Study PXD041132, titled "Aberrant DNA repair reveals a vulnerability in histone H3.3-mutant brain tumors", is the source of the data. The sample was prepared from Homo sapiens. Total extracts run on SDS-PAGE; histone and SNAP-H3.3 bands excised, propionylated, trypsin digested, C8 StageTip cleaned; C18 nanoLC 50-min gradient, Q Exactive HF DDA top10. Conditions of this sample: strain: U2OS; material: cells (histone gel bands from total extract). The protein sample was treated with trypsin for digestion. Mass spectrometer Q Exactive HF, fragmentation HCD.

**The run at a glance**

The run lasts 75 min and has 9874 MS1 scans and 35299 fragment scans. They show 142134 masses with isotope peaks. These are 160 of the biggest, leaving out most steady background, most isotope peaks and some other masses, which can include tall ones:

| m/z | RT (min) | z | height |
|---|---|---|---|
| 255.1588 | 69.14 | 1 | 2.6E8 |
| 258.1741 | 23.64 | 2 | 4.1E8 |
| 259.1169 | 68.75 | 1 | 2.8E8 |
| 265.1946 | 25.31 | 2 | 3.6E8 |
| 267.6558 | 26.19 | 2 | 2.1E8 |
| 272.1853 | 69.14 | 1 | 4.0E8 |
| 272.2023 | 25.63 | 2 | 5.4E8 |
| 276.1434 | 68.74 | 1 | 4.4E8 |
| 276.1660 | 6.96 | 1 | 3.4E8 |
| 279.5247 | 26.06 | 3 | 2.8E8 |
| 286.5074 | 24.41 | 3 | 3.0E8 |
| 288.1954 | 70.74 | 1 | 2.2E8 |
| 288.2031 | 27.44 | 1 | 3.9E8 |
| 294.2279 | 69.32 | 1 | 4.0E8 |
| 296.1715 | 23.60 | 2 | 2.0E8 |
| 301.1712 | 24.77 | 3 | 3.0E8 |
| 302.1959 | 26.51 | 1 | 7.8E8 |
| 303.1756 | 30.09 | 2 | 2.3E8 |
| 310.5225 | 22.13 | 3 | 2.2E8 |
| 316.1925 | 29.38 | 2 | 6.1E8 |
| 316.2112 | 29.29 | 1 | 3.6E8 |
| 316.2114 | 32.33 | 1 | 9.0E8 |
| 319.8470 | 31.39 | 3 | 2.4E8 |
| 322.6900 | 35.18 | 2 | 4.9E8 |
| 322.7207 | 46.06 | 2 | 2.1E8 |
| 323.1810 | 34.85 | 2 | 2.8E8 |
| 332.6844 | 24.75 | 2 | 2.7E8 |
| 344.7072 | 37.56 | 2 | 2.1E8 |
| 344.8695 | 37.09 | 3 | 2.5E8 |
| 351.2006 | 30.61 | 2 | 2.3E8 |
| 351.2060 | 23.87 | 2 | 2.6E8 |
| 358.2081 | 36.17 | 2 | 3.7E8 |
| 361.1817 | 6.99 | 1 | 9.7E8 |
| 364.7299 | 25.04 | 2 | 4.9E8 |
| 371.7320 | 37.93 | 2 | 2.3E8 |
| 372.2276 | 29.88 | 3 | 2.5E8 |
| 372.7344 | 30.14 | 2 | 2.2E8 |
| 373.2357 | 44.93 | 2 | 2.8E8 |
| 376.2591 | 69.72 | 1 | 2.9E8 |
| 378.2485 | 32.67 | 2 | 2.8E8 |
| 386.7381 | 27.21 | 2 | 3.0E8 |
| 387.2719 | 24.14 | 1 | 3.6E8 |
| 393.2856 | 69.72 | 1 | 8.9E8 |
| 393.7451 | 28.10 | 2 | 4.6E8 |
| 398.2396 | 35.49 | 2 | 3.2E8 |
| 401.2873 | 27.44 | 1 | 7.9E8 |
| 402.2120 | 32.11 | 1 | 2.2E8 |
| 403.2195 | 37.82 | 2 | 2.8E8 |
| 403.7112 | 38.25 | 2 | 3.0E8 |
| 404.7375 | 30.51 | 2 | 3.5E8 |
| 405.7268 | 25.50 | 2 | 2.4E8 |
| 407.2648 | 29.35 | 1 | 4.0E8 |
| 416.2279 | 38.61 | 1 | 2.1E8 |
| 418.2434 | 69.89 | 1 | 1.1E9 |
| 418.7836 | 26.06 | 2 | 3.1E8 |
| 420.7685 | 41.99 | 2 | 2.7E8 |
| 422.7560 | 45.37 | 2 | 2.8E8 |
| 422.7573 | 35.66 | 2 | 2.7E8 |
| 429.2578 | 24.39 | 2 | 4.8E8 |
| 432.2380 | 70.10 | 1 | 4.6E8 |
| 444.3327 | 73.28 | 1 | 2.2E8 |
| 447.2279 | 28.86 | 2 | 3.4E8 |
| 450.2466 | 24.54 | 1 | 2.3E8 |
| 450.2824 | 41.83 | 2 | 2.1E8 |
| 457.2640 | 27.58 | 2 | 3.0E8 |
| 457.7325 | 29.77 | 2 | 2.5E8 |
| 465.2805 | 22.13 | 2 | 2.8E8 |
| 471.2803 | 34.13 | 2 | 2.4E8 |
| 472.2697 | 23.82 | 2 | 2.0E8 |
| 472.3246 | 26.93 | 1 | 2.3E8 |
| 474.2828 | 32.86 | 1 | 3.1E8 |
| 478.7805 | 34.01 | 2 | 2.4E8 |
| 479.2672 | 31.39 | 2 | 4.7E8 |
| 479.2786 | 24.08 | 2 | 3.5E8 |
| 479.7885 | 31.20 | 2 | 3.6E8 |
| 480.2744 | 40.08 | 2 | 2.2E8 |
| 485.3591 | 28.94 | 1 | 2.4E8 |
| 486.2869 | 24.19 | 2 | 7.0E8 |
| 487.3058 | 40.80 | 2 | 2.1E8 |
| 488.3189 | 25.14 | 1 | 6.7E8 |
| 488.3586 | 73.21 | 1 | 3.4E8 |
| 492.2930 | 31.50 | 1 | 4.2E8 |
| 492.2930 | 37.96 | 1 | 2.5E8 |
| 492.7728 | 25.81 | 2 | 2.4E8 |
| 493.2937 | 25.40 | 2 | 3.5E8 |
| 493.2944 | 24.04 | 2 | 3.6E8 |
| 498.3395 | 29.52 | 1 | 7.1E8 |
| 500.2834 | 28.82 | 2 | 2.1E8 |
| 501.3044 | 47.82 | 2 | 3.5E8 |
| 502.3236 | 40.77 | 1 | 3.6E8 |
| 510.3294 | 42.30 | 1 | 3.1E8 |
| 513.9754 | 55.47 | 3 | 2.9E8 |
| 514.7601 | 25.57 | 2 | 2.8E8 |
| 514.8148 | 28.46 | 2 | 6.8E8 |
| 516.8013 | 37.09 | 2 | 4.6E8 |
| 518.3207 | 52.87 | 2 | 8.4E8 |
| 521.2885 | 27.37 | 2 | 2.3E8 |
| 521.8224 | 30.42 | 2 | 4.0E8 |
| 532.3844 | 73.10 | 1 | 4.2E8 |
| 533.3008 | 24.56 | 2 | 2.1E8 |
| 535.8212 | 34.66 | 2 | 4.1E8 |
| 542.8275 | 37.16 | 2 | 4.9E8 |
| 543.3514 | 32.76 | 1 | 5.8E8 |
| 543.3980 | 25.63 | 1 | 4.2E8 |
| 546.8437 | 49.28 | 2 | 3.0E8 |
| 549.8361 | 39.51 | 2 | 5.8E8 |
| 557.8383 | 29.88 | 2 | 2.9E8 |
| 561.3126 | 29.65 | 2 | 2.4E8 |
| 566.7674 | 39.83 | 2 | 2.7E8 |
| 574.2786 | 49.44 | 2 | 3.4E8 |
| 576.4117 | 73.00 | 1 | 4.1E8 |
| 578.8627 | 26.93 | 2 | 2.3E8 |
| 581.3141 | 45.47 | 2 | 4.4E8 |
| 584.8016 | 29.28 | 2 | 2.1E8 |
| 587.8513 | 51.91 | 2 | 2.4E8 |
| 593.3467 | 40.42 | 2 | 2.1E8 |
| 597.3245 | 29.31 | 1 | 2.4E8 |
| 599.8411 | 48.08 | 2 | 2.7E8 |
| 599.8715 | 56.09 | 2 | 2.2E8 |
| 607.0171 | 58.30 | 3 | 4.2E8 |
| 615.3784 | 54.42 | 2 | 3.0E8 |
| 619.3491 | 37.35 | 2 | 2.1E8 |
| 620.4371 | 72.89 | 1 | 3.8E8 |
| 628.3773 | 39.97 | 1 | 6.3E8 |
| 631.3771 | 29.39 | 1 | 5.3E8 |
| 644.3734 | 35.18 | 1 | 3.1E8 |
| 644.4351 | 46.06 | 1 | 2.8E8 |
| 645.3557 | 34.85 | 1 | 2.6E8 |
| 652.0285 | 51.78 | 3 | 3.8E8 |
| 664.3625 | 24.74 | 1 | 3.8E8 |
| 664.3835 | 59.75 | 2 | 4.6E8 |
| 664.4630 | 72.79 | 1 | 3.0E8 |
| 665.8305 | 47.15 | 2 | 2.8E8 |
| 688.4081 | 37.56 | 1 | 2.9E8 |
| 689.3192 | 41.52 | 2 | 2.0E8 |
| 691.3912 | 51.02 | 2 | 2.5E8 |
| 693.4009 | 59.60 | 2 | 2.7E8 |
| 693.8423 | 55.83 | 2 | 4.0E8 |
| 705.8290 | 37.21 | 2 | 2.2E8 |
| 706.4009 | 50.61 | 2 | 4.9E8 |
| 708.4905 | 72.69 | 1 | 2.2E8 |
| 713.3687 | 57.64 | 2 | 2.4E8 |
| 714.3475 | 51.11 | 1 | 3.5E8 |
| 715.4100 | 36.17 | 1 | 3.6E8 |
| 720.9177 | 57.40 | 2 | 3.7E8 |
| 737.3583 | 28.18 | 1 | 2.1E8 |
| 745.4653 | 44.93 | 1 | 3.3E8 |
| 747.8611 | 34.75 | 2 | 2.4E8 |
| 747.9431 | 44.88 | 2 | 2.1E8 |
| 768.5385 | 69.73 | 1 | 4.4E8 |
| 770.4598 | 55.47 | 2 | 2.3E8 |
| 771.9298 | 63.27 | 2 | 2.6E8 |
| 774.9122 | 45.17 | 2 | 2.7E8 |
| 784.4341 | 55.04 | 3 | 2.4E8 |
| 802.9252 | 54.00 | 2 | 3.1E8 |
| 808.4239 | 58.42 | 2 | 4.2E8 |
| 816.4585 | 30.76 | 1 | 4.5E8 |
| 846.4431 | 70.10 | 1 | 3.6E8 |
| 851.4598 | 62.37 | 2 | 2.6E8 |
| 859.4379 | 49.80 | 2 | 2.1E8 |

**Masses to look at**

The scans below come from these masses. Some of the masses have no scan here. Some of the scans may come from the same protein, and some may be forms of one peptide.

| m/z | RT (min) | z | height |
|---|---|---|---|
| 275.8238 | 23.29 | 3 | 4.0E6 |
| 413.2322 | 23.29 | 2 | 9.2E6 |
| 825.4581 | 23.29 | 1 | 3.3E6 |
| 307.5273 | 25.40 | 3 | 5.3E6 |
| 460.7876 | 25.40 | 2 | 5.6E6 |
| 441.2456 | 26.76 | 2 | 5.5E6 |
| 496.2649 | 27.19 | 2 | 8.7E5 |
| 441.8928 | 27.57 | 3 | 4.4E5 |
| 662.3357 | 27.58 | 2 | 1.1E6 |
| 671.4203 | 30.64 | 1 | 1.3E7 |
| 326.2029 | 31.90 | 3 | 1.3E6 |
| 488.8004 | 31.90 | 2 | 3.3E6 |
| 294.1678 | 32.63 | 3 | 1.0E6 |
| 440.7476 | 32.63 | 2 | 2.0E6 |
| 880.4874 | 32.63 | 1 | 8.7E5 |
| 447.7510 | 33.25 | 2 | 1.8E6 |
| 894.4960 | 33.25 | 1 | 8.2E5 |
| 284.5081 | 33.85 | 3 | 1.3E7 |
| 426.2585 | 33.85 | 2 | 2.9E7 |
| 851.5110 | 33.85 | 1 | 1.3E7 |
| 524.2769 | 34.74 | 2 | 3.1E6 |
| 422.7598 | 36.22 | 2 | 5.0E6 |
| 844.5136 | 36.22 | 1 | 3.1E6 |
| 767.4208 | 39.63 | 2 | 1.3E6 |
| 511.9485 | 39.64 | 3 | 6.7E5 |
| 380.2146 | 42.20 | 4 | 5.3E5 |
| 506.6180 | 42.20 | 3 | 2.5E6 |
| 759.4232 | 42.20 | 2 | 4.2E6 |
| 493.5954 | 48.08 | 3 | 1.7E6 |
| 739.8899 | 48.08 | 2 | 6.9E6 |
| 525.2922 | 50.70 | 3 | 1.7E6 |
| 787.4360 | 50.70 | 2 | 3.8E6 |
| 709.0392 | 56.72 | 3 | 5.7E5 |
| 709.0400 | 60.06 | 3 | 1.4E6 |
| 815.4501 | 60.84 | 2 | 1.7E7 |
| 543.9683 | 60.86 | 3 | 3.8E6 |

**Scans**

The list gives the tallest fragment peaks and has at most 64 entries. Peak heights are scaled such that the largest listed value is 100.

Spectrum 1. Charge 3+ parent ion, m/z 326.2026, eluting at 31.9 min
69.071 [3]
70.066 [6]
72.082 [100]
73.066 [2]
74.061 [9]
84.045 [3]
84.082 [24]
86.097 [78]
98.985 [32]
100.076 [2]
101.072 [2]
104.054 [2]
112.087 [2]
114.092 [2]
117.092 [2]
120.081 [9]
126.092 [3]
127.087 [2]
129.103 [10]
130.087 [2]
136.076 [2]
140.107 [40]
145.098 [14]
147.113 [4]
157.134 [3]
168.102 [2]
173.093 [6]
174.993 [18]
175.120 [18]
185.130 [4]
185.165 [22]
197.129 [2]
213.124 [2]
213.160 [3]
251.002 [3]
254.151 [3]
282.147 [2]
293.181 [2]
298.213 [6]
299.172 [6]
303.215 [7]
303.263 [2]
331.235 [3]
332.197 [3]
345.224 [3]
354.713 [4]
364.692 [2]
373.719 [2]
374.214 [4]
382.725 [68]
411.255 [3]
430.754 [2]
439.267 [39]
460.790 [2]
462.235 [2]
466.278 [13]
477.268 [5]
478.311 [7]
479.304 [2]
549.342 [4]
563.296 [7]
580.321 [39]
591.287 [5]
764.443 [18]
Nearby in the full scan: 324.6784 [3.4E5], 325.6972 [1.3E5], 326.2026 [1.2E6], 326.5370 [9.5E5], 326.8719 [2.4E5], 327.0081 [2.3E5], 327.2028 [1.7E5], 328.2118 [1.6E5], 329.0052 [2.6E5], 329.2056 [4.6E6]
What each peak is:
72.082	V immonium
84.082	K-NH3 immonium
86.097	L/I immonium
112.087	R-NH3 immonium
136.076	Y immonium
175.120	y1
185.165	a2
213.160	b2
293.181	y6+++
298.213	int(IK(+56.03))
299.172	int(K(+56.03)N)
303.215	y2
374.214	y5-NH3++
382.725	y5++
430.754	y6-NH3++
439.267	y6++
462.235	int(K(+56.03)NY)
466.278	y3
563.296	y4-NH3
580.321	y4
764.443	y5
First choice: VIK(+56.03)NYKR (0.90)

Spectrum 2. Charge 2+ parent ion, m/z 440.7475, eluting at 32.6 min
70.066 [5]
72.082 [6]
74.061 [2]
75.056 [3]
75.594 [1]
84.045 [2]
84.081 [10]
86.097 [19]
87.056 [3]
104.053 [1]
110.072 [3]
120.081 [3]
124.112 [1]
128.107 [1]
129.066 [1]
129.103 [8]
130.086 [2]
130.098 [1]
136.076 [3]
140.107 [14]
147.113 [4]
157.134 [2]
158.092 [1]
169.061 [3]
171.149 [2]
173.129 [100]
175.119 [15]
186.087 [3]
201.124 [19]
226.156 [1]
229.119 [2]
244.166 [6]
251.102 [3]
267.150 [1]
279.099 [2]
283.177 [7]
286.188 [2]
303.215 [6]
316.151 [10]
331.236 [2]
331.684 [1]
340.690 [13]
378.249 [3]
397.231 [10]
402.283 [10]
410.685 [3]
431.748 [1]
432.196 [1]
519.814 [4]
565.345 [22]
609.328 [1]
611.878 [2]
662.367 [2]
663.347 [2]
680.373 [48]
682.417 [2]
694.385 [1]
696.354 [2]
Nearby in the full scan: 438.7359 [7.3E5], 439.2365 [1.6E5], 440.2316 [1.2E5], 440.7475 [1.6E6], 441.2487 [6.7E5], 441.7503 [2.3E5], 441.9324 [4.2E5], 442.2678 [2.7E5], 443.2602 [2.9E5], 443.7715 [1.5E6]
What each peak is:
72.082	V immonium
84.081	K-NH3 immonium
86.097	L/I immonium
136.076	Y immonium
158.092	y1-NH3
173.129	a2
175.119	y1
201.124	b2
229.119	int(LD)
251.102	int(DY-CO)
279.099	int(DY)
283.177	y4++
286.188	y2-NH3
303.215	y2
316.151	b3
331.684	y5-H2O++
340.690	y5++
397.231	y6++
402.283	y3
431.748	parent-H2O++
565.345	y4
662.367	y5-H2O
663.347	y5-NH3
680.373	y5
First choice: SLDYVKR (0.99)

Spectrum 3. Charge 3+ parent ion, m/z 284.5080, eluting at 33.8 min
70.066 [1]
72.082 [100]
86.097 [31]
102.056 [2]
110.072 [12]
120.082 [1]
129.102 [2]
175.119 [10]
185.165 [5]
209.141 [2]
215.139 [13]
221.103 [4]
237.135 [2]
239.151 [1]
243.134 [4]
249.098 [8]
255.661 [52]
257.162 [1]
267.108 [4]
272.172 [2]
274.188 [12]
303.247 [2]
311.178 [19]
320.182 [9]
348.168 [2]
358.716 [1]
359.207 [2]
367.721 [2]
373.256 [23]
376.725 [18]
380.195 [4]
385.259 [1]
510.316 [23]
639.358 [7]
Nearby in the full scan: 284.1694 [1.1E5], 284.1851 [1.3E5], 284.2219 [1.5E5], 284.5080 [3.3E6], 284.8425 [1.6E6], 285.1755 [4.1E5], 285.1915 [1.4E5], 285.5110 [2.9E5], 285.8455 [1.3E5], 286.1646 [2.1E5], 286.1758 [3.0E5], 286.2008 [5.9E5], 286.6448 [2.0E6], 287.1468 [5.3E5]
What each peak is:
72.082	V immonium
86.097	L/I immonium
102.056	E immonium
110.072	H immonium
175.119	y1
185.165	a2
209.141	int(HV-CO)
215.139	int(LE-CO)
237.135	int(HV)
243.134	int(LE)
249.098	int(EH-H2O)
255.661	y4++
257.162	y2-NH3
267.108	int(EH)
274.188	y2
311.178	y5-H2O++
320.182	y5++
367.721	y6-H2O++
373.256	y3
376.725	y6++
380.195	int(LEH)
510.316	y4
639.358	y5
First choice: VLEHVVR (0.99)

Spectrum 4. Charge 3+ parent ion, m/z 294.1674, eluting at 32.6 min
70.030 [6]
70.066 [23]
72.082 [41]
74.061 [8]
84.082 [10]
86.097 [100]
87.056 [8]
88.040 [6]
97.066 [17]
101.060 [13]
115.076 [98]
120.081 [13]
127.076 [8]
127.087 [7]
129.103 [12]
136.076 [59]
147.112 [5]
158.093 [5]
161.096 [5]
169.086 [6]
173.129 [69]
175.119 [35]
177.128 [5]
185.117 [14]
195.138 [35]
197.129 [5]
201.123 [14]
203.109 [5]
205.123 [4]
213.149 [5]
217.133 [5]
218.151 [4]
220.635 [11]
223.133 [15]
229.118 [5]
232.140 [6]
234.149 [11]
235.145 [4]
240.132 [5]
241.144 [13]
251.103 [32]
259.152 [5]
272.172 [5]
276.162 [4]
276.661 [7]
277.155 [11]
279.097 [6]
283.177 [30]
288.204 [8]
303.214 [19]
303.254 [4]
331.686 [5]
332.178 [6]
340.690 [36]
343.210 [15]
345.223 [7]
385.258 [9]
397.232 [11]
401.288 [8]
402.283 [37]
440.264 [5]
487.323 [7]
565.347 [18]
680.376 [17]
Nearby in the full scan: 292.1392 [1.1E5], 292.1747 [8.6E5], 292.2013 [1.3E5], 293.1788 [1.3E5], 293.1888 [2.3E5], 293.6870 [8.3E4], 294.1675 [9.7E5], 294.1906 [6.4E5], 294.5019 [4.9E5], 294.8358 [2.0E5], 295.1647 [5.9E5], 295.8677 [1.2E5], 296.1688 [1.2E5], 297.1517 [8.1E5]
The same neutral mass as scan 2, at another charge and at about the same time. Shared peaks include scan 2's y1, y2, y3, y4, y4++, y5, y5++ and y6++.
What each peak is:
72.082	V immonium
84.082	K-NH3 immonium
86.097	L/I immonium
88.040	D immonium
136.076	Y immonium
158.093	y1-NH3
173.129	a2
175.119	y1
201.123	b2
229.118	int(LD)
251.103	int(DY-CO)
279.097	int(DY)
283.177	y4++
303.214	y2
331.686	y5-H2O++
332.178	y5-NH3++
340.690	y5++
385.258	y3-NH3
397.232	y6++
402.283	y3
565.347	y4
680.376	y5
First choice: SLDYVKR (0.99)

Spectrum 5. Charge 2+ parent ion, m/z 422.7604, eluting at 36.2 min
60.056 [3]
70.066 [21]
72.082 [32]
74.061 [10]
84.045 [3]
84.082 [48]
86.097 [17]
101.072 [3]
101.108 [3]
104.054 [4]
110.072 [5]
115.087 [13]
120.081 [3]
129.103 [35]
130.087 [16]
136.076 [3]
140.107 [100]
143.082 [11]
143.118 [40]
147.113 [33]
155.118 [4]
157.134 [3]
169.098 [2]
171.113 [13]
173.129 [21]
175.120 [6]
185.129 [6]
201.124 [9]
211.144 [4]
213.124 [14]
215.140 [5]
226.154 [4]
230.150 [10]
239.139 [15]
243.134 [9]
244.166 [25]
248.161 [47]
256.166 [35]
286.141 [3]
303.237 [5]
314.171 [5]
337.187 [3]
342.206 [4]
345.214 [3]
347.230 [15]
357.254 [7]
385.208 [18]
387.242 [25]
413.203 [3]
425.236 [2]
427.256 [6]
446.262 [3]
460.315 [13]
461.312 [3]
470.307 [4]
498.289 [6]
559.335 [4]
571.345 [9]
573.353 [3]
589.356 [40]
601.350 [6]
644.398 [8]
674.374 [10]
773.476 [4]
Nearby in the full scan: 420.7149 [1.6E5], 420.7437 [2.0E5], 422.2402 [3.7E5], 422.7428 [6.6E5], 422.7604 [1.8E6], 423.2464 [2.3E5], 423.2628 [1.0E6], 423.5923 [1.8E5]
What each peak is:
72.082	V immonium
74.061	T immonium
84.045	E-H2O immonium
84.082	K-NH3 immonium
86.097	L/I immonium
101.108	K immonium
129.103	y1-H2O
130.087	y1-NH3
147.113	y1
230.150	y2-H2O
239.139	b2-NH3
248.161	y2
256.166	b2
342.206	int(ELV)
347.230	y3
385.208	b3
387.242	y6++
427.256	int(K(+56.03)EL)
460.315	y4
498.289	b4
571.345	y5-H2O
589.356	y5
773.476	y6
First choice: AK(+56.03)ELVTK (0.90)

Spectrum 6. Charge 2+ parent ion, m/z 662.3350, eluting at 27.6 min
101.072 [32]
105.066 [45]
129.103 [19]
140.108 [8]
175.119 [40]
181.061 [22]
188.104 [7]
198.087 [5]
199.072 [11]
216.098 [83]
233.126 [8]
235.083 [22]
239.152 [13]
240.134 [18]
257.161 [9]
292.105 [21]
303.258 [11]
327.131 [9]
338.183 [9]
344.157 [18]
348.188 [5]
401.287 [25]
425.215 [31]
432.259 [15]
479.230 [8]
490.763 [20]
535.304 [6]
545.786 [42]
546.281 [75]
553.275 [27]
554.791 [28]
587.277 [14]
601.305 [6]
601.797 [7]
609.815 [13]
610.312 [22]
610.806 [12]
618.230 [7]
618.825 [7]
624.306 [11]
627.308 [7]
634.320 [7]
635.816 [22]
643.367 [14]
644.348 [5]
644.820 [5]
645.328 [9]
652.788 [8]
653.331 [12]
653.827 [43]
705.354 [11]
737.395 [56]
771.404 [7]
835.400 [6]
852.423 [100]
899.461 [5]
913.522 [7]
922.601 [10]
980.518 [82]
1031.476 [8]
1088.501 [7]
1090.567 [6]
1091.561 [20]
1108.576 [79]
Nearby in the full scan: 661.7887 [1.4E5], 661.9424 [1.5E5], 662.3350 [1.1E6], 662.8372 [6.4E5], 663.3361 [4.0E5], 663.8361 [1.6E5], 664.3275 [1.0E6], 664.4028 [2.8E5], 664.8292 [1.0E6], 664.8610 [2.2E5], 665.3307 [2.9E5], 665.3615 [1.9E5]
What each peak is:
101.072	Q immonium
175.119	y1
188.104	a2
198.087	b2-H2O
199.072	b2-NH3
216.098	b2
257.161	int(QK)
327.131	b3-NH3
338.183	y2
344.157	b3
425.215	y3
490.763	y7++
545.786	y8-H2O++
546.281	y8-NH3++
553.275	y4
554.791	y8++
587.277	b5
609.815	y9-H2O++
610.312	y9-NH3++
618.825	y9++
653.331	parent-H2O++
653.827	parent-NH3++
737.395	y5
771.404	b6
835.400	y6-NH3
852.423	y6
899.461	b7
980.518	y7
1090.567	y8-H2O
1108.576	y8
First choice: SQQKDK(+56.03)QSYR (0.90)

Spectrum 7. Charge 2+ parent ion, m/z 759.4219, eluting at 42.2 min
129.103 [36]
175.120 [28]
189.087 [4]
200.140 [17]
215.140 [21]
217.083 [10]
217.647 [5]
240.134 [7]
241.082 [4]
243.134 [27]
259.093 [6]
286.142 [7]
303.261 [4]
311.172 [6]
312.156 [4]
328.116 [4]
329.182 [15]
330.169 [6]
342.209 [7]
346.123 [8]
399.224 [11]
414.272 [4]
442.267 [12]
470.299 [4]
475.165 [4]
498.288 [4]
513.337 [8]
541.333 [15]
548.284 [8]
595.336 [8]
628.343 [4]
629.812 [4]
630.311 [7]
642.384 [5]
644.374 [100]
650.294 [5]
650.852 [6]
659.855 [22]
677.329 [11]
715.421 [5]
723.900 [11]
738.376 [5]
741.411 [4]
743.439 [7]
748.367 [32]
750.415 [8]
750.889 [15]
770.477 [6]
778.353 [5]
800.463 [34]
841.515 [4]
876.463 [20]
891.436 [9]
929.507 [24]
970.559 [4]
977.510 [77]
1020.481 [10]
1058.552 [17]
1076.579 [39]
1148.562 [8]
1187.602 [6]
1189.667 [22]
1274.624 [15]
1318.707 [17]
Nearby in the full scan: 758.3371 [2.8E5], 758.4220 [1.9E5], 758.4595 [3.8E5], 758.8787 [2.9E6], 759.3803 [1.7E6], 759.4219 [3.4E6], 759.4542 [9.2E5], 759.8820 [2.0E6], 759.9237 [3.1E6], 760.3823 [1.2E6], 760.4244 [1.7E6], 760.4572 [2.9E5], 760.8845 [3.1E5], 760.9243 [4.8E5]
What each peak is:
175.120	y1
200.140	b2
311.172	b3-H2O
312.156	b3-NH3
329.182	b3
414.272	a4
442.267	b4
470.299	int(KELV)
513.337	a5
541.333	b5
548.284	y4
595.336	y10++
642.384	b6
650.852	y11-H2O++
659.855	y11++
677.329	y5
723.900	y12++
748.367	y6
750.415	parent-H2O++
770.477	b7
841.515	b8
876.463	y7
970.559	b9
977.510	y8
1076.579	y9
1189.667	y10
1318.707	y11
First choice: AKELVTKAEMLER (0.99)
Probable second peptide in the scan: LESEEEGVPSTAIR, charge 2, m/z 758.88; its peaks: b2 243.134, b3 330.169, y6 644.374, y7 743.439, y8 800.463, y9 929.507, y10 1058.552, y12 1274.624

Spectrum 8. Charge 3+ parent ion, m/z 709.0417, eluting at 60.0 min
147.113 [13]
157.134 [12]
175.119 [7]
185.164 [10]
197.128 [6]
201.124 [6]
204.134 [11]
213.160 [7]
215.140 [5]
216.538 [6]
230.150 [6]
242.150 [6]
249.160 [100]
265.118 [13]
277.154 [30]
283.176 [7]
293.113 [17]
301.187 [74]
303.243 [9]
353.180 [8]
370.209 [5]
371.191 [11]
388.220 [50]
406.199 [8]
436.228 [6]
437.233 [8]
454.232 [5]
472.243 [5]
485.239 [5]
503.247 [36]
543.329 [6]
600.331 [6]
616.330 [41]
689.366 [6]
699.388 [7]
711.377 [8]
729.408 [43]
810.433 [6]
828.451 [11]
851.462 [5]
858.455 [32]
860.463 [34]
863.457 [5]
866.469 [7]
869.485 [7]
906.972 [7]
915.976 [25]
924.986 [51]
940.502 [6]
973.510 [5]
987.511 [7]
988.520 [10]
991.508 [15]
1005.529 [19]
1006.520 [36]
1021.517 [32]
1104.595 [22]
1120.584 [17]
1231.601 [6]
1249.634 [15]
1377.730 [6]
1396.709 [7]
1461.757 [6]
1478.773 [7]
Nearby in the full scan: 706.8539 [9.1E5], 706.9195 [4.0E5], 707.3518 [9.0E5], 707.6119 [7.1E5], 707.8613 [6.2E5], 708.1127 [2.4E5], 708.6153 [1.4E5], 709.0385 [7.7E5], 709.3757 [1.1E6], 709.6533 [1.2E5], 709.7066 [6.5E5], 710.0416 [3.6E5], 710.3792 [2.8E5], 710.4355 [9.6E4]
What each peak is:
147.113	y1
204.134	y2
230.150	int(TK)
242.150	int(GK(+56.03))
249.160	a2
265.118	int(YE-CO)
277.154	b2
283.176	y3-H2O
293.113	int(YE)
301.187	y3
370.209	y4-H2O
371.191	y4-NH3
388.220	y4
406.199	b3
472.243	int(EGK(+56.03)T)
485.239	y5-H2O
503.247	y5
616.330	y6
689.366	y12++
729.408	y7
851.462	y15-H2O++
858.455	y8
860.463	y15++
915.976	y16-H2O++
924.986	y16++
987.511	b8-H2O
1005.529	b8
1006.520	y17++
1021.517	y9
1104.595	b9
1120.584	y10
1249.634	y11
1377.730	y12
1396.709	b11
1461.757	y13-NH3
1478.773	y13
First choice: LYEGK(+56.03)TKEVYELLDSPGK (0.90)

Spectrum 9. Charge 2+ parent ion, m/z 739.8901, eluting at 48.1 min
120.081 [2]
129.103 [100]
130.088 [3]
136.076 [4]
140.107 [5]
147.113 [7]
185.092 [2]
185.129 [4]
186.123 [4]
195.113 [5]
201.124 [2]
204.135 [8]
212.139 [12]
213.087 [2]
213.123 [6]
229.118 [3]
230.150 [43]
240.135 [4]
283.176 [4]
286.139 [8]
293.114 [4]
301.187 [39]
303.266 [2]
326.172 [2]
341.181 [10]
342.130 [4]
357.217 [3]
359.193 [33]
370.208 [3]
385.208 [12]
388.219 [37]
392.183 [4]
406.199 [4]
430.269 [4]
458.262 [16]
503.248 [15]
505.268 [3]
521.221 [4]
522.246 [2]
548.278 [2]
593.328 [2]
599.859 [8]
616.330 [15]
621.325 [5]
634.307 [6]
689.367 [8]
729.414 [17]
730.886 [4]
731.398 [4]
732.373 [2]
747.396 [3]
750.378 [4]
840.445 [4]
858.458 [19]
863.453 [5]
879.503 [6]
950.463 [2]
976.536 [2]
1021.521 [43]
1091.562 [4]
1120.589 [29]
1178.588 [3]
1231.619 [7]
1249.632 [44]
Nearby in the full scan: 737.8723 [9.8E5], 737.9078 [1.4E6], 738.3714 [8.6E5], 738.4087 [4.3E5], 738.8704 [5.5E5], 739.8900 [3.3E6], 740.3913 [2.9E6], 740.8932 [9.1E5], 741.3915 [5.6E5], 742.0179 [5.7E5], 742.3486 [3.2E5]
Compared with scan 8, the neutral mass is about 646.34 Da lighter. The peaks in common include scan 8's y5, y6, y7, y8, y9, y10, y11 and y12++. Shifted by that mass: scan 8's b8 to 359.193 (b3 here), b9 to 458.262 (b4 here).
What each peak is:
129.103	y1-H2O
130.088	y1-NH3
136.076	Y immonium
147.113	y1
185.092	int(SP)
186.123	y2-H2O
201.124	int(EV-CO)
204.135	y2
212.139	b2-H2O
213.123	b2-NH3
229.118	int(EV)
230.150	b2
283.176	y3-H2O
293.114	int(YE)
301.187	y3
341.181	b3-H2O
359.193	b3
370.208	y4-H2O
388.219	y4
392.183	int(EVY)
406.199	int(YEL)
430.269	a4
458.262	b4
503.248	y5
505.268	int(VYEL)
521.221	int(EVYE)
593.328	a5
616.330	y6
621.325	b5
689.367	y12++
729.414	y7
730.886	parent-H2O++
840.445	y8-H2O
858.458	y8
863.453	b7
976.536	b8
1021.521	y9
1091.562	b9
1120.589	y10
1178.588	b10
1231.619	y11-H2O
1249.632	y11
First choice: TKEVYELLDSPGK (0.99)

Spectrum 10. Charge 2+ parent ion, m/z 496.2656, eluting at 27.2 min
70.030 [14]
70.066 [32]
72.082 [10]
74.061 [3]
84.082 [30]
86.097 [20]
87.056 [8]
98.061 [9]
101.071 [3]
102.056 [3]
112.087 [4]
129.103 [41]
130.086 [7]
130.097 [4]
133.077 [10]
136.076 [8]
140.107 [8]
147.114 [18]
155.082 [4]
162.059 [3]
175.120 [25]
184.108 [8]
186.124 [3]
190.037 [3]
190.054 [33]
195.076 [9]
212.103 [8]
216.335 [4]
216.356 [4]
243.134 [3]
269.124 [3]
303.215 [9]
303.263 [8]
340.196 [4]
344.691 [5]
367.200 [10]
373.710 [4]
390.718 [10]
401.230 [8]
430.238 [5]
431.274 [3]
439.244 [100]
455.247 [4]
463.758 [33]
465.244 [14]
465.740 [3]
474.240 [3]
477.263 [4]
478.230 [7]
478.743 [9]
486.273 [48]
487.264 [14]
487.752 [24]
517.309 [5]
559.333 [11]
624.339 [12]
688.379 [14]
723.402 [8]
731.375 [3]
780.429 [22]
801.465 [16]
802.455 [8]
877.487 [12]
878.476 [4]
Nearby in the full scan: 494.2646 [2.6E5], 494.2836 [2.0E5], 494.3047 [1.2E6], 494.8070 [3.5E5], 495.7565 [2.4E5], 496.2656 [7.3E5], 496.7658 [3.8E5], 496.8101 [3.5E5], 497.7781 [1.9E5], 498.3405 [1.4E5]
What each peak is:
70.066	P immonium
72.082	V immonium
84.082	K-NH3 immonium
87.056	a1
102.056	E immonium
129.103	y1-H2O
130.086	y1-NH3
136.076	Y immonium
147.114	y1
155.082	int(PG)
184.108	a2
195.076	b2-NH3
212.103	b2
269.124	b3
367.200	y3
390.718	y7++
430.238	y8-H2O++
439.244	y8++
478.230	y4-H2O
487.264	parent-H2O++
487.752	parent-NH3++
624.339	y5
723.402	y6
780.429	y7
877.487	y8
First choice: NPGVKEGYK (0.99)

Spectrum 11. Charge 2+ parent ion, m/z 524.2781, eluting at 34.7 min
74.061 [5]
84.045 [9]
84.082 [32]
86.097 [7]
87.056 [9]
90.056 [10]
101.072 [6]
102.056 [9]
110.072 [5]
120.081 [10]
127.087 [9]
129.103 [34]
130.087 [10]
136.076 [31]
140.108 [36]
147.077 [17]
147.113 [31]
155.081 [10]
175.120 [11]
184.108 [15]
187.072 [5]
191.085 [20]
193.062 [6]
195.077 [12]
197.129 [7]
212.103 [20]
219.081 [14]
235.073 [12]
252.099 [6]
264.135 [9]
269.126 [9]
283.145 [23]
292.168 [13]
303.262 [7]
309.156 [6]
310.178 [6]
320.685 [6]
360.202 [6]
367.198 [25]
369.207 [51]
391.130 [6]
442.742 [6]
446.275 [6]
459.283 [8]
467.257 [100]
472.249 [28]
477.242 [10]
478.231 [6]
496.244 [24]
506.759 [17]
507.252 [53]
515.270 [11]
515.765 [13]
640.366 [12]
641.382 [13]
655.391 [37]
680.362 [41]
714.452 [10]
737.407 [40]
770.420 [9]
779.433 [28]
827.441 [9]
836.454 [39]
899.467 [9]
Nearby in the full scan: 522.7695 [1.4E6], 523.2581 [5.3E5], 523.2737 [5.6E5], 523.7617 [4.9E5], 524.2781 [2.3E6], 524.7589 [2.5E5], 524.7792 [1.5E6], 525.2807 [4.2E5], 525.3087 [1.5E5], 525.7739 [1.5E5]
Against scan 10, this peptide measures about 56.02 Da heavier. Recurring here: that scan's b2, b3, y1 and y3. Shifted by that mass, divided by the ion's charge: scan 10's y5 to 680.362, y6 to 779.433, y7 to 836.454, y8++ to 467.257.
What each peak is:
84.045	E-H2O immonium
84.082	K-NH3 immonium
87.056	a1
102.056	E immonium
129.103	y1-H2O
130.087	y1-NH3
136.076	Y immonium
147.113	y1
184.108	a2
195.077	b2-NH3
212.103	b2
252.099	b3-NH3
269.126	b3
292.168	y2-H2O
310.178	y2
367.198	y3
467.257	y8++
478.231	y4-H2O
496.244	y4
515.270	parent-H2O++
515.765	parent-NH3++
680.362	y5
779.433	y6
836.454	y7
First choice: NPGVK(+56.03)EGYK (0.90)

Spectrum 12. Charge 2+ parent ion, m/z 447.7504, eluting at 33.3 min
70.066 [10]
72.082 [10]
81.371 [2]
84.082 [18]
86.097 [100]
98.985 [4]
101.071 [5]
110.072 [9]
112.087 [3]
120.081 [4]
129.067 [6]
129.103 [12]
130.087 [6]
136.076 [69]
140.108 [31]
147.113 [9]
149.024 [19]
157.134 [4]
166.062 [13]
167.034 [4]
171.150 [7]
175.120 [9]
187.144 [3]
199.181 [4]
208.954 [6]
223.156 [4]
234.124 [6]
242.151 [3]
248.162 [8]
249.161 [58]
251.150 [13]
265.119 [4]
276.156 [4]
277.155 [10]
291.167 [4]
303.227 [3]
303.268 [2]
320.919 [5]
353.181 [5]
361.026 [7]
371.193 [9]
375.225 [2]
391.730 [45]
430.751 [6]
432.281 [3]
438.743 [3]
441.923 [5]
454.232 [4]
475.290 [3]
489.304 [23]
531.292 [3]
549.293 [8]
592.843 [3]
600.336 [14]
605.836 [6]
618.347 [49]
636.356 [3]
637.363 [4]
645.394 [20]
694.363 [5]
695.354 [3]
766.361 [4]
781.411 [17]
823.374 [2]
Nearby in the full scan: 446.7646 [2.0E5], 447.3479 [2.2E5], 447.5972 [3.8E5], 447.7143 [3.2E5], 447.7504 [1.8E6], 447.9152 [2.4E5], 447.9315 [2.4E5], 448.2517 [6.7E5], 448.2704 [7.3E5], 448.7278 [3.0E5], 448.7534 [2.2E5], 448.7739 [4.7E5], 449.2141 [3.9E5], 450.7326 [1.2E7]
Against scan 8, this peptide measures about 1230.62 Da lighter. Shared peaks include scan 8's b2 and y1. Shifted by that mass: scan 8's y13 to 248.162 (y2 here).
What each peak is:
84.082	K-NH3 immonium
86.097	L/I immonium
129.103	y1-H2O
130.087	y1-NH3
136.076	Y immonium
147.113	y1
242.151	int(GK(+56.03))
248.162	y2
249.161	a2
277.155	b2
353.181	int(EGK(+56.03)-H2O)
371.193	int(EGK(+56.03))
432.281	y3
438.743	parent-H2O++
489.304	y4
600.336	y5-H2O
618.347	y5
781.411	y6
First choice: LYEGK(+56.03)TK (0.90)

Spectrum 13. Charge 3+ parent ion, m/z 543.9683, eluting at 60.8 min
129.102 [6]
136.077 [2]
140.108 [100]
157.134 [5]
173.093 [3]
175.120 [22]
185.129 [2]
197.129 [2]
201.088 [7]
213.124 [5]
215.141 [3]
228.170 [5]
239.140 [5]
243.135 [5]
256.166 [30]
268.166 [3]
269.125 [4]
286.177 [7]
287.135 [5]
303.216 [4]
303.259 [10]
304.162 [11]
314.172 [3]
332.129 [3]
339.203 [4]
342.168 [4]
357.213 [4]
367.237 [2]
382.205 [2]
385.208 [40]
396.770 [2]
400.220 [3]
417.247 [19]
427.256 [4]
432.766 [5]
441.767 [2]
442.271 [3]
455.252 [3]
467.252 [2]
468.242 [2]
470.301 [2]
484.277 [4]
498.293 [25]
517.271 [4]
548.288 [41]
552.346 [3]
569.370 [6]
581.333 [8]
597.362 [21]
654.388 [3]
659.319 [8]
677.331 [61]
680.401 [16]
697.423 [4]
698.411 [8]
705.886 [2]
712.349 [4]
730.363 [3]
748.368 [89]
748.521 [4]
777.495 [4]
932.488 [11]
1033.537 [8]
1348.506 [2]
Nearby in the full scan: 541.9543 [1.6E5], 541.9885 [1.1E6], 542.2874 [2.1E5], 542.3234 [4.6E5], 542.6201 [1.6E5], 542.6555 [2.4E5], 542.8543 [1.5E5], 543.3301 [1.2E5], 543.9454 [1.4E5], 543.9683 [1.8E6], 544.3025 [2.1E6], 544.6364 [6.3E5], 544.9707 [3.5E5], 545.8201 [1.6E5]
Against scan 7, this peptide measures about 112.05 Da heavier. The peaks in common include scan 7's y1, y4, y5 and y6.
What each peak is:
173.093	int(AE-CO)
175.120	y1
201.088	int(AE)
215.141	int(EL-CO)
228.170	a2
239.140	b2-NH3
243.135	int(EL)
256.166	b2
268.166	int(TK(+56.03)-H2O)
286.177	int(TK(+56.03))
287.135	y2-NH3
304.162	y2
314.172	int(K(+56.03)E)
332.129	int(AEM)
357.213	a3
385.208	b3
400.220	y3-NH3
417.247	y3
427.256	int(K(+56.03)EL)
432.766	b7-H2O++
441.767	b7++
442.271	b7++ 13C
470.301	a4
498.293	b4
517.271	y8++
548.288	y4
569.370	a5
597.362	b5
659.319	y5-H2O
677.331	y5
680.401	b6-H2O
698.411	b6
730.363	y6-H2O
748.368	y6
932.488	y7
1033.537	y8
First choice: AK(+56.03)ELVTK(+56.03)AEMLER (0.90)

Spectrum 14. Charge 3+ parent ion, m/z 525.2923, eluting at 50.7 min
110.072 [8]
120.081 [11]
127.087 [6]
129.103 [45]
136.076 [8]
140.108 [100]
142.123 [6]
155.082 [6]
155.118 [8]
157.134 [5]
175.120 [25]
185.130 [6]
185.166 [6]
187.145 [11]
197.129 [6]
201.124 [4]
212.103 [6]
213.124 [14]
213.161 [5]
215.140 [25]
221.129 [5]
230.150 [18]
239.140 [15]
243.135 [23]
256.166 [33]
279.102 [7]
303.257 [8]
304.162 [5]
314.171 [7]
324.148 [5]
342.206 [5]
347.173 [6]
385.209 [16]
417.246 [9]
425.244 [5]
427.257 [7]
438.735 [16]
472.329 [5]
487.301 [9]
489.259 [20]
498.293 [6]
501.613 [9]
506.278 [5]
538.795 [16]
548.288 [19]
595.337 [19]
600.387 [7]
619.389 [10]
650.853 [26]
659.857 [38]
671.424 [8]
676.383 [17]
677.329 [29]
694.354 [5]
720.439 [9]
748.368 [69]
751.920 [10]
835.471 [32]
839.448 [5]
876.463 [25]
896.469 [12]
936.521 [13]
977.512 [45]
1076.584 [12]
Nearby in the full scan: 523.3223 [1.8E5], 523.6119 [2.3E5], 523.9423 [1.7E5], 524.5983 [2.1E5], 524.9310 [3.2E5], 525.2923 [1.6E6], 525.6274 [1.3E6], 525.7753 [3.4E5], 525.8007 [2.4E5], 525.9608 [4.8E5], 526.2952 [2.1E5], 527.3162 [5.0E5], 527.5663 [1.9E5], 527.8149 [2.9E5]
Against scan 13, the neutral mass is about 56.03 Da lighter. Shared peaks include scan 13's b3, b4, y1, y2, y3, y4, y5 and y6. Shifted by that mass, divided by the ion's charge: scan 13's y7 to 876.463, y8 to 977.512, y8++ to 489.259.
What each peak is:
175.120	y1
185.166	int(LV-CO)
201.124	int(VT)
213.161	int(LV)
215.140	int(EL-CO)
230.150	int(TK)
239.140	b2-NH3
243.135	int(EL)
256.166	b2
304.162	y2
314.171	int(K(+56.03)E)
342.206	int(ELV)
385.209	b3
417.246	y3
427.257	int(K(+56.03)EL)
438.735	y7++
489.259	y8++
498.293	b4
501.613	y12+++
538.795	y9++
548.288	y4
595.337	y10++
650.853	y11-H2O++
659.857	y11++
677.329	y5
748.368	y6
751.920	y12++
876.463	y7
977.512	y8
1076.584	y9
First choice: AK(+56.03)ELVTKAEMLER (0.90)

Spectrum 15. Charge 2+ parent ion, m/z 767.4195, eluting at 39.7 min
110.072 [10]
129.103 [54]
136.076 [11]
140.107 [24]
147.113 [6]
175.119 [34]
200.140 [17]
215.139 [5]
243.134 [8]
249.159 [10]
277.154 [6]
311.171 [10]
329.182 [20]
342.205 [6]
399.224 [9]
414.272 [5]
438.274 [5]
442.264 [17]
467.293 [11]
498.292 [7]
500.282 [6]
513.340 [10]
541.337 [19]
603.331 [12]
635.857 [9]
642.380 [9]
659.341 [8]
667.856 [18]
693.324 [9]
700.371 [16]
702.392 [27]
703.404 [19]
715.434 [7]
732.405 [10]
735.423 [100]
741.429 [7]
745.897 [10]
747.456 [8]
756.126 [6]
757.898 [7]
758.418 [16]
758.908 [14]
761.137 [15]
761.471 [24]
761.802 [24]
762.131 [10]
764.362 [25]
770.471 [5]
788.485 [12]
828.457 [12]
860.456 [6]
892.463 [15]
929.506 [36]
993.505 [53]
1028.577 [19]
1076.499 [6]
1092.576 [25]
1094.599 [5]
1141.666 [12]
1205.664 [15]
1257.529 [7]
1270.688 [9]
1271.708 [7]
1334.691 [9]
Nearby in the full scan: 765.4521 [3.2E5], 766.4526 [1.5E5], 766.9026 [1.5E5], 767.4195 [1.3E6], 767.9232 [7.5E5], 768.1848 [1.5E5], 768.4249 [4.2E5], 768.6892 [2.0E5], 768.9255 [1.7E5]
Against scan 7, the neutral mass is about 16.00 Da heavier. Shared peaks include that scan's b2, b3, b4, b5, b6, b7 and y1. Shifted by that mass: that scan's y5 to 693.324, y6 to 764.362, y7 to 892.463, y8 to 993.505, y9 to 1092.576.
What each peak is:
175.119	y1
200.140	b2
311.171	b3-H2O
329.182	b3
342.205	int(ELV)
414.272	a4
442.264	b4
500.282	y4-CH4SO
513.340	a5
541.337	b5
603.331	y10++
635.857	y11-CH4SO++
642.380	b6
659.341	y11-NH3++
667.856	y11++
693.324	y5
735.423	parent-CH4SO++
758.418	parent-H2O++
758.908	parent-NH3++
764.362	y6
770.471	b7
828.457	y7-CH4SO
892.463	y7
929.506	y8-CH4SO
993.505	y8
1028.577	y9-CH4SO
1092.576	y9
1141.666	y10-CH4SO
1205.664	y10
1334.691	y11
First choice: AKELVTKAEM(+15.99)LER (0.99)

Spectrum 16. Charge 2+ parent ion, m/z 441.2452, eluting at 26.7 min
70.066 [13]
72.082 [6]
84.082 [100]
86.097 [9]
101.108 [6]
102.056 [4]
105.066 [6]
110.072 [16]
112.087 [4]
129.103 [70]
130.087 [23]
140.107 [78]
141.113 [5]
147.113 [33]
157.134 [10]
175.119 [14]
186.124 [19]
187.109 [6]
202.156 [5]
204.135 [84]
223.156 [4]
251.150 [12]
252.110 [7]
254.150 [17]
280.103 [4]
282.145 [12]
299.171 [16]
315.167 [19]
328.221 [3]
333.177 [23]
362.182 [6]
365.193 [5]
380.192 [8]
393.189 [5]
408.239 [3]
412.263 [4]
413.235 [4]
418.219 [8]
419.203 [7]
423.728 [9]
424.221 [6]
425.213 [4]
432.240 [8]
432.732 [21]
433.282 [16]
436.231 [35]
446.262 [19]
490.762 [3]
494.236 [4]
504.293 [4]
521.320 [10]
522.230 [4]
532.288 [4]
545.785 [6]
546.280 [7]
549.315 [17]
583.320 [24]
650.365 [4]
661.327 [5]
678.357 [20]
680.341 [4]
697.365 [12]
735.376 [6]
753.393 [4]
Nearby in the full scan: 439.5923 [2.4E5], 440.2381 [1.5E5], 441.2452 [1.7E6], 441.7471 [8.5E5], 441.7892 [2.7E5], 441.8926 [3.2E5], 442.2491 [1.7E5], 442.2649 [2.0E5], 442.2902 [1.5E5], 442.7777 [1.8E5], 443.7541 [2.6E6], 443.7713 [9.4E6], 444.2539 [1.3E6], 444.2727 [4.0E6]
What each peak is:
84.082	K-NH3 immonium
86.097	L/I immonium
101.108	K immonium
102.056	E immonium
110.072	H immonium
129.103	y1-H2O
130.087	y1-NH3
147.113	y1
157.134	a1
186.124	y2-H2O
187.109	y2-NH3
204.135	y2
223.156	int(HL-CO)
251.150	int(HL)
252.110	int(NH)
282.145	b2-NH3
299.171	b2
315.167	y3-H2O
333.177	y3
362.182	int(HLE-H2O)
365.193	int(NHL)
380.192	int(HLE)
408.239	a3
418.219	b3-H2O
419.203	b3-NH3
432.240	parent-H2O++
432.732	parent-NH3++
436.231	b3
446.262	y4
494.236	int(NHLE)
521.320	a4
532.288	b4-NH3
549.315	b4
583.320	y5
650.365	a5
661.327	b5-NH3
678.357	b5
680.341	y6-NH3
697.365	y6
735.376	b6
First choice: K(+56.03)NHLEGK (0.60); or (+56.03)-KNHLEGK (0.25)
The site of the modification is ambiguous.

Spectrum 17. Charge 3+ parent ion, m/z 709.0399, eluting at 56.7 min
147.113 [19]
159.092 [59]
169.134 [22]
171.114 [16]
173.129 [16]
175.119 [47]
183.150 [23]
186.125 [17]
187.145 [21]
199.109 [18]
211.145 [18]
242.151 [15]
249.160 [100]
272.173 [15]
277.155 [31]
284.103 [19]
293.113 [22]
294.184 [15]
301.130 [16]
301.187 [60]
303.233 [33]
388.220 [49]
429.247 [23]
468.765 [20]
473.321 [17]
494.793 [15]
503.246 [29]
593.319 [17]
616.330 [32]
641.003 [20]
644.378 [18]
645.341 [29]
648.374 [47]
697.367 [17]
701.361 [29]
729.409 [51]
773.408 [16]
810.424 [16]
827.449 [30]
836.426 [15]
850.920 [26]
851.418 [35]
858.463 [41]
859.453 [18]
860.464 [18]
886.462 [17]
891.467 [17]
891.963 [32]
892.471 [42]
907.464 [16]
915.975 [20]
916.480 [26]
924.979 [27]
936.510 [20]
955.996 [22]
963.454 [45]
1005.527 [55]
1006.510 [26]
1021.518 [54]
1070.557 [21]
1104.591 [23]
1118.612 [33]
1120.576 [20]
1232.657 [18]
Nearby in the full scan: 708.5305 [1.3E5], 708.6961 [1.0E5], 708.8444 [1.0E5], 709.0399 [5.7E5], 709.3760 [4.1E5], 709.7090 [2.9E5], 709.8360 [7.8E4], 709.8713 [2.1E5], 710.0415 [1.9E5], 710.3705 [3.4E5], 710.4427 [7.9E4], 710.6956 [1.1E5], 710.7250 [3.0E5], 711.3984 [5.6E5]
The same precursor as scan 8, but 3 min earlier. A modification may sit on another residue here, which would move the fragments between the two sites. The peaks in common include scan 8's y6, y7, y8, y9, y10, y15++, y16++ and y17++.
What each peak is:
147.113	y1
186.125	y2-H2O
249.160	a2
277.155	b2
301.187	y3
388.220	y4
503.246	y5
616.330	y6
729.409	y7
858.463	y8
859.453	b7-NH3
860.464	y15++
915.975	y16-H2O++
916.480	y16-NH3++
924.979	y16++
1005.527	b8
1006.510	y17++
1021.518	y9
1104.591	b9
1120.576	y10
First choice: LYEGKTK(+56.03)EVYELLDSPGK (0.65); or LYEGK(+56.03)TKEVYELLDSPGK (0.20)
The site of the modification is ambiguous.

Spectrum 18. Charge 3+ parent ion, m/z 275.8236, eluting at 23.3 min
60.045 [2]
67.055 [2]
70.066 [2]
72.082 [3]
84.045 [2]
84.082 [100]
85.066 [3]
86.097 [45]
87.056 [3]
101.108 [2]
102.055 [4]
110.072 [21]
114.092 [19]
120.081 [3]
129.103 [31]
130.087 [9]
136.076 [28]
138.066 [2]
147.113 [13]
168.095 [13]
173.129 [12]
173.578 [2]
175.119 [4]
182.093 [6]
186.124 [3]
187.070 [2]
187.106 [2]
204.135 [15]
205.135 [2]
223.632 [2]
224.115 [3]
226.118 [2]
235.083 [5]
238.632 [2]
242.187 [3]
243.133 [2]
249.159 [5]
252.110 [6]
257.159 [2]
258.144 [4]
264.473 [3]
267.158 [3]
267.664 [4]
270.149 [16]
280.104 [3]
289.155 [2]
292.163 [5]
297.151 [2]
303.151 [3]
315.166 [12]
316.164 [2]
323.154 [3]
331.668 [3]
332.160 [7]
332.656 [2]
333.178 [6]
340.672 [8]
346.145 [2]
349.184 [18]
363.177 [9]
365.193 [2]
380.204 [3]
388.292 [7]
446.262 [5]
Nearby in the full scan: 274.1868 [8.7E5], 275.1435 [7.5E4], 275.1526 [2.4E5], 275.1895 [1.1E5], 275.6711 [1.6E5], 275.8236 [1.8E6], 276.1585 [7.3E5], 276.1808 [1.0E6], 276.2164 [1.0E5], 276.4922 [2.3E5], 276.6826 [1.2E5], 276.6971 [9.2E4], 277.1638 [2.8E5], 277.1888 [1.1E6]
What each peak is:
84.045	E-H2O immonium
84.082	K-NH3 immonium
86.097	L/I immonium
87.056	N immonium
101.108	a1
102.055	E immonium
110.072	H immonium
129.103	y1-H2O
130.087	y1-NH3
147.113	y1
182.093	b3-NH3++
186.124	y2-H2O
187.106	y2-NH3
204.135	y2
223.632	y4++
226.118	b2-NH3
238.632	b4-NH3++
270.149	parent-NH3+++
292.163	y5++
315.166	y3-H2O
331.668	b6-NH3++
333.178	y3
340.672	y6-NH3++
349.184	y6++
363.177	b3-NH3
365.193	int(NHL)
380.204	b3
446.262	y4
First choice: KNHLEGK (0.99)

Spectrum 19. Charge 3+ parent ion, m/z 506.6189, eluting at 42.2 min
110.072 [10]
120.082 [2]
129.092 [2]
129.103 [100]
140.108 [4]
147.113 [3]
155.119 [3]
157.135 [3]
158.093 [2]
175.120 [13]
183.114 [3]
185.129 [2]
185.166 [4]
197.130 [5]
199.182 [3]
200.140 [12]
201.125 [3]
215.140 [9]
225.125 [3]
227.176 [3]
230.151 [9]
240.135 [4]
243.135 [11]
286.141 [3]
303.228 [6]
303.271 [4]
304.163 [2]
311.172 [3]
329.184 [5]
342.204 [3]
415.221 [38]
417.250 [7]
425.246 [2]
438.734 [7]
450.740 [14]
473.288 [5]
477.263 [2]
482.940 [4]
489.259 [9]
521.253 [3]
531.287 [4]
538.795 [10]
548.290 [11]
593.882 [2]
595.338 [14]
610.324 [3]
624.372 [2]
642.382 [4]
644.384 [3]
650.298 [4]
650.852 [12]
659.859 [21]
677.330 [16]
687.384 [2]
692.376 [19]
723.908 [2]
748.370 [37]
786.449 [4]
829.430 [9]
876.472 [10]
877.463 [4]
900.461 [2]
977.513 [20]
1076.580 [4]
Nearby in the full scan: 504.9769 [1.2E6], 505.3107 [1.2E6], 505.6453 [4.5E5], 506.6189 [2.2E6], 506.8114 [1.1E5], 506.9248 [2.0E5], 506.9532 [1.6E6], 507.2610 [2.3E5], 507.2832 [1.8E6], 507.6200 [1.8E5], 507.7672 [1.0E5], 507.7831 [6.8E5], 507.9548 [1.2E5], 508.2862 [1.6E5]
The same neutral mass as scan 7, in a different charge state and at about the same time. Recurring here: scan 7's y5, y6, y7, y8, y9, y10++, y11++ and y12++.
What each peak is:
158.093	y1-NH3
175.120	y1
183.114	b2-NH3
200.140	b2
201.125	int(VT)
215.140	int(EL-CO)
225.125	int(EL-H2O)
230.151	int(TK)
243.135	int(EL)
304.163	y2
311.172	b3-H2O
329.184	b3
342.204	int(ELV)
417.250	y3
425.246	b4-NH3
438.734	y7++
482.940	y12+++
489.259	y8++
538.795	y9++
548.290	y4
595.338	y10++
624.372	b6-H2O
642.382	b6
650.852	y11-H2O++
659.859	y11++
677.330	y5
723.908	y12++
748.370	y6
876.472	y7
977.513	y8
1076.580	y9
First choice: AKELVTKAEMLER (0.99)

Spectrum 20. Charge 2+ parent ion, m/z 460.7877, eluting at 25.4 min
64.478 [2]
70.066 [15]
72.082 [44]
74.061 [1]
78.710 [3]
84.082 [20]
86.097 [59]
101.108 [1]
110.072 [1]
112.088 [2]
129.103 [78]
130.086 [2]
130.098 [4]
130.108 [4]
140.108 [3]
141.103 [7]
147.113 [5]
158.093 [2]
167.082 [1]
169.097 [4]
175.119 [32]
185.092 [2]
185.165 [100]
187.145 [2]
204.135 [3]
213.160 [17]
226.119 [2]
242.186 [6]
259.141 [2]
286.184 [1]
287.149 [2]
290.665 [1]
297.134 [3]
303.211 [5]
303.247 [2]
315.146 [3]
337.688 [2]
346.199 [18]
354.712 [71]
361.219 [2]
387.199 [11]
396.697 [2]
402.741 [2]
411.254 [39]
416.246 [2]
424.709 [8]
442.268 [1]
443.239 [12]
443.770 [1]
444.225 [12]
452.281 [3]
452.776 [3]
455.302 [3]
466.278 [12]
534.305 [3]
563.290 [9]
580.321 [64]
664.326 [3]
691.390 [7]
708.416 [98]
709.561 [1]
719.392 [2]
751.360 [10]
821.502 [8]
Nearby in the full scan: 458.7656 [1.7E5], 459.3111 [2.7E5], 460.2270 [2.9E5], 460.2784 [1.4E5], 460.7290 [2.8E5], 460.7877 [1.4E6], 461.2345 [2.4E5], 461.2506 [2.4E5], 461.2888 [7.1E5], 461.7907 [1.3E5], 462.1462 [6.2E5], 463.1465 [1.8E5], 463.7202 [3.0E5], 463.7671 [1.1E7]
Compared with scan 1, this peptide measures about 56.03 Da lighter. The peaks in common include scan 1's b2, y1, y2, y3 and y4. Shifted by that mass, divided by the ion's charge: that scan's y5 to 708.416, y5++ to 354.712, y6++ to 411.254.
What each peak is:
72.082	V immonium
84.082	K-NH3 immonium
86.097	L/I immonium
101.108	K immonium
112.088	R-NH3 immonium
158.093	y1-NH3
175.119	y1
185.165	a2
213.160	b2
242.186	int(IK)
286.184	y2-NH3
290.665	y4++
303.211	y2
346.199	y5-NH3++
354.712	y5++
402.741	y6-NH3++
411.254	y6++
455.302	b4
466.278	y3
534.305	int(KNYK)
563.290	y4-NH3
580.321	y4
691.390	y5-NH3
708.416	y5
821.502	y6
First choice: VIKNYKR (0.99)

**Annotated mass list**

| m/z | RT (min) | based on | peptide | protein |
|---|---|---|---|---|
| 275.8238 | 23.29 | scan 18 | KNHLEGK | PAICS |
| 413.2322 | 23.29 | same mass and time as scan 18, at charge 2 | KNHLEGK | PAICS |
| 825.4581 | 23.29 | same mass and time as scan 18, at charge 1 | KNHLEGK | PAICS |
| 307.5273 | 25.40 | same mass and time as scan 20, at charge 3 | VIKNYKR | MAGEA4 (or a close relative) |
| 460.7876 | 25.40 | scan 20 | VIKNYKR | MAGEA4 (or a close relative) |
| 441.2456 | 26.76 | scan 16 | K(+56.03)NHLEGK (site uncertain) | PAICS |
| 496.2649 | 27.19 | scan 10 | NPGVKEGYK | PAICS |
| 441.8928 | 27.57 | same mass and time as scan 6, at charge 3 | SQQKDK(+56.03)QSYR | PAICS |
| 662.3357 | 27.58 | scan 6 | SQQKDK(+56.03)QSYR | PAICS |
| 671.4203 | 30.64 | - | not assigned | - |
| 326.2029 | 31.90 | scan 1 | VIK(+56.03)NYKR | MAGEA4 (or a close relative) |
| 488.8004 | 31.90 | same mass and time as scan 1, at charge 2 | VIK(+56.03)NYKR | MAGEA4 (or a close relative) |
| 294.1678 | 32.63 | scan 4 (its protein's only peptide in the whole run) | SLDYVKR | LANCL2 (rests on one peptide) |
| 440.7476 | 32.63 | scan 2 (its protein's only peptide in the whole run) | SLDYVKR | LANCL2 (rests on one peptide) |
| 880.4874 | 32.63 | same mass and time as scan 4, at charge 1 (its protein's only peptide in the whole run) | SLDYVKR | LANCL2 (rests on one peptide) |
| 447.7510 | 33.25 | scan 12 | LYEGK(+56.03)TK | PAICS |
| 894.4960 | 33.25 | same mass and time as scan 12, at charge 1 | LYEGK(+56.03)TK | PAICS |
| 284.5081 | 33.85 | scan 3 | VLEHVVR | MAGEA4 (or a close relative) |
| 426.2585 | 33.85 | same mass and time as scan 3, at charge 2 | VLEHVVR | MAGEA4 (or a close relative) |
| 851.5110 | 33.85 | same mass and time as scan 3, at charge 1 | VLEHVVR | MAGEA4 (or a close relative) |
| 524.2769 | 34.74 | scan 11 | NPGVK(+56.03)EGYK | PAICS |
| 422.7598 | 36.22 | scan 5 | AK(+56.03)ELVTK | MAGEA4 |
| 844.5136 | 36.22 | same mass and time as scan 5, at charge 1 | AK(+56.03)ELVTK | MAGEA4 |
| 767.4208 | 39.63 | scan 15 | AKELVTKAEM(+15.99)LER | MAGEA4 |
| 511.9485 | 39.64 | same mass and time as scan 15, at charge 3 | AKELVTKAEM(+15.99)LER | MAGEA4 |
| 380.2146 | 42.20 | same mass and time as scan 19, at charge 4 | AKELVTKAEMLER | MAGEA4 |
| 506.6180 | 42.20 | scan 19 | AKELVTKAEMLER | MAGEA4 |
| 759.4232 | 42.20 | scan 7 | AKELVTKAEMLER | MAGEA4 |
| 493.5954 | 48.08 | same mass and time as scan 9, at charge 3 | TKEVYELLDSPGK | PAICS |
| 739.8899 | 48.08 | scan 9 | TKEVYELLDSPGK | PAICS |
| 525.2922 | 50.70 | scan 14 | AK(+56.03)ELVTKAEMLER | MAGEA4 |
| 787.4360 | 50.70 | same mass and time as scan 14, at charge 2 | AK(+56.03)ELVTKAEMLER | MAGEA4 |
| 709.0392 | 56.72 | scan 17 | LYEGKTK(+56.03)EVYELLDSPGK (site uncertain) | PAICS |
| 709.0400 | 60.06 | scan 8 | LYEGK(+56.03)TKEVYELLDSPGK | PAICS |
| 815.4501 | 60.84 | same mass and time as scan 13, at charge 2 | AK(+56.03)ELVTK(+56.03)AEMLER | MAGEA4 |
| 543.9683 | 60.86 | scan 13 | AK(+56.03)ELVTK(+56.03)AEMLER | MAGEA4 |

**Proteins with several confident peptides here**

- Scans 1, 3, 5, 7, 13, 14, 15, 19 and 20: 4 peptides of Melanoma-associated antigen 4 (MAGEA4, P43358). These scans cover residues 127-146 and 287-293 of its 317 residues. 2 of the peptides could also come from a close relative.
- Scans 6, 8, 9, 10, 11, 12, 16, 17 and 18: 6 peptides of Bifunctional phosphoribosylaminoimidazole carboxylase/phosphoribosylaminoimidazole succinocarboxamide synthetase (PAICS, P22234). These scans cover residues 13-30, 47-53, 112-120 and 223-232 of its 425 residues.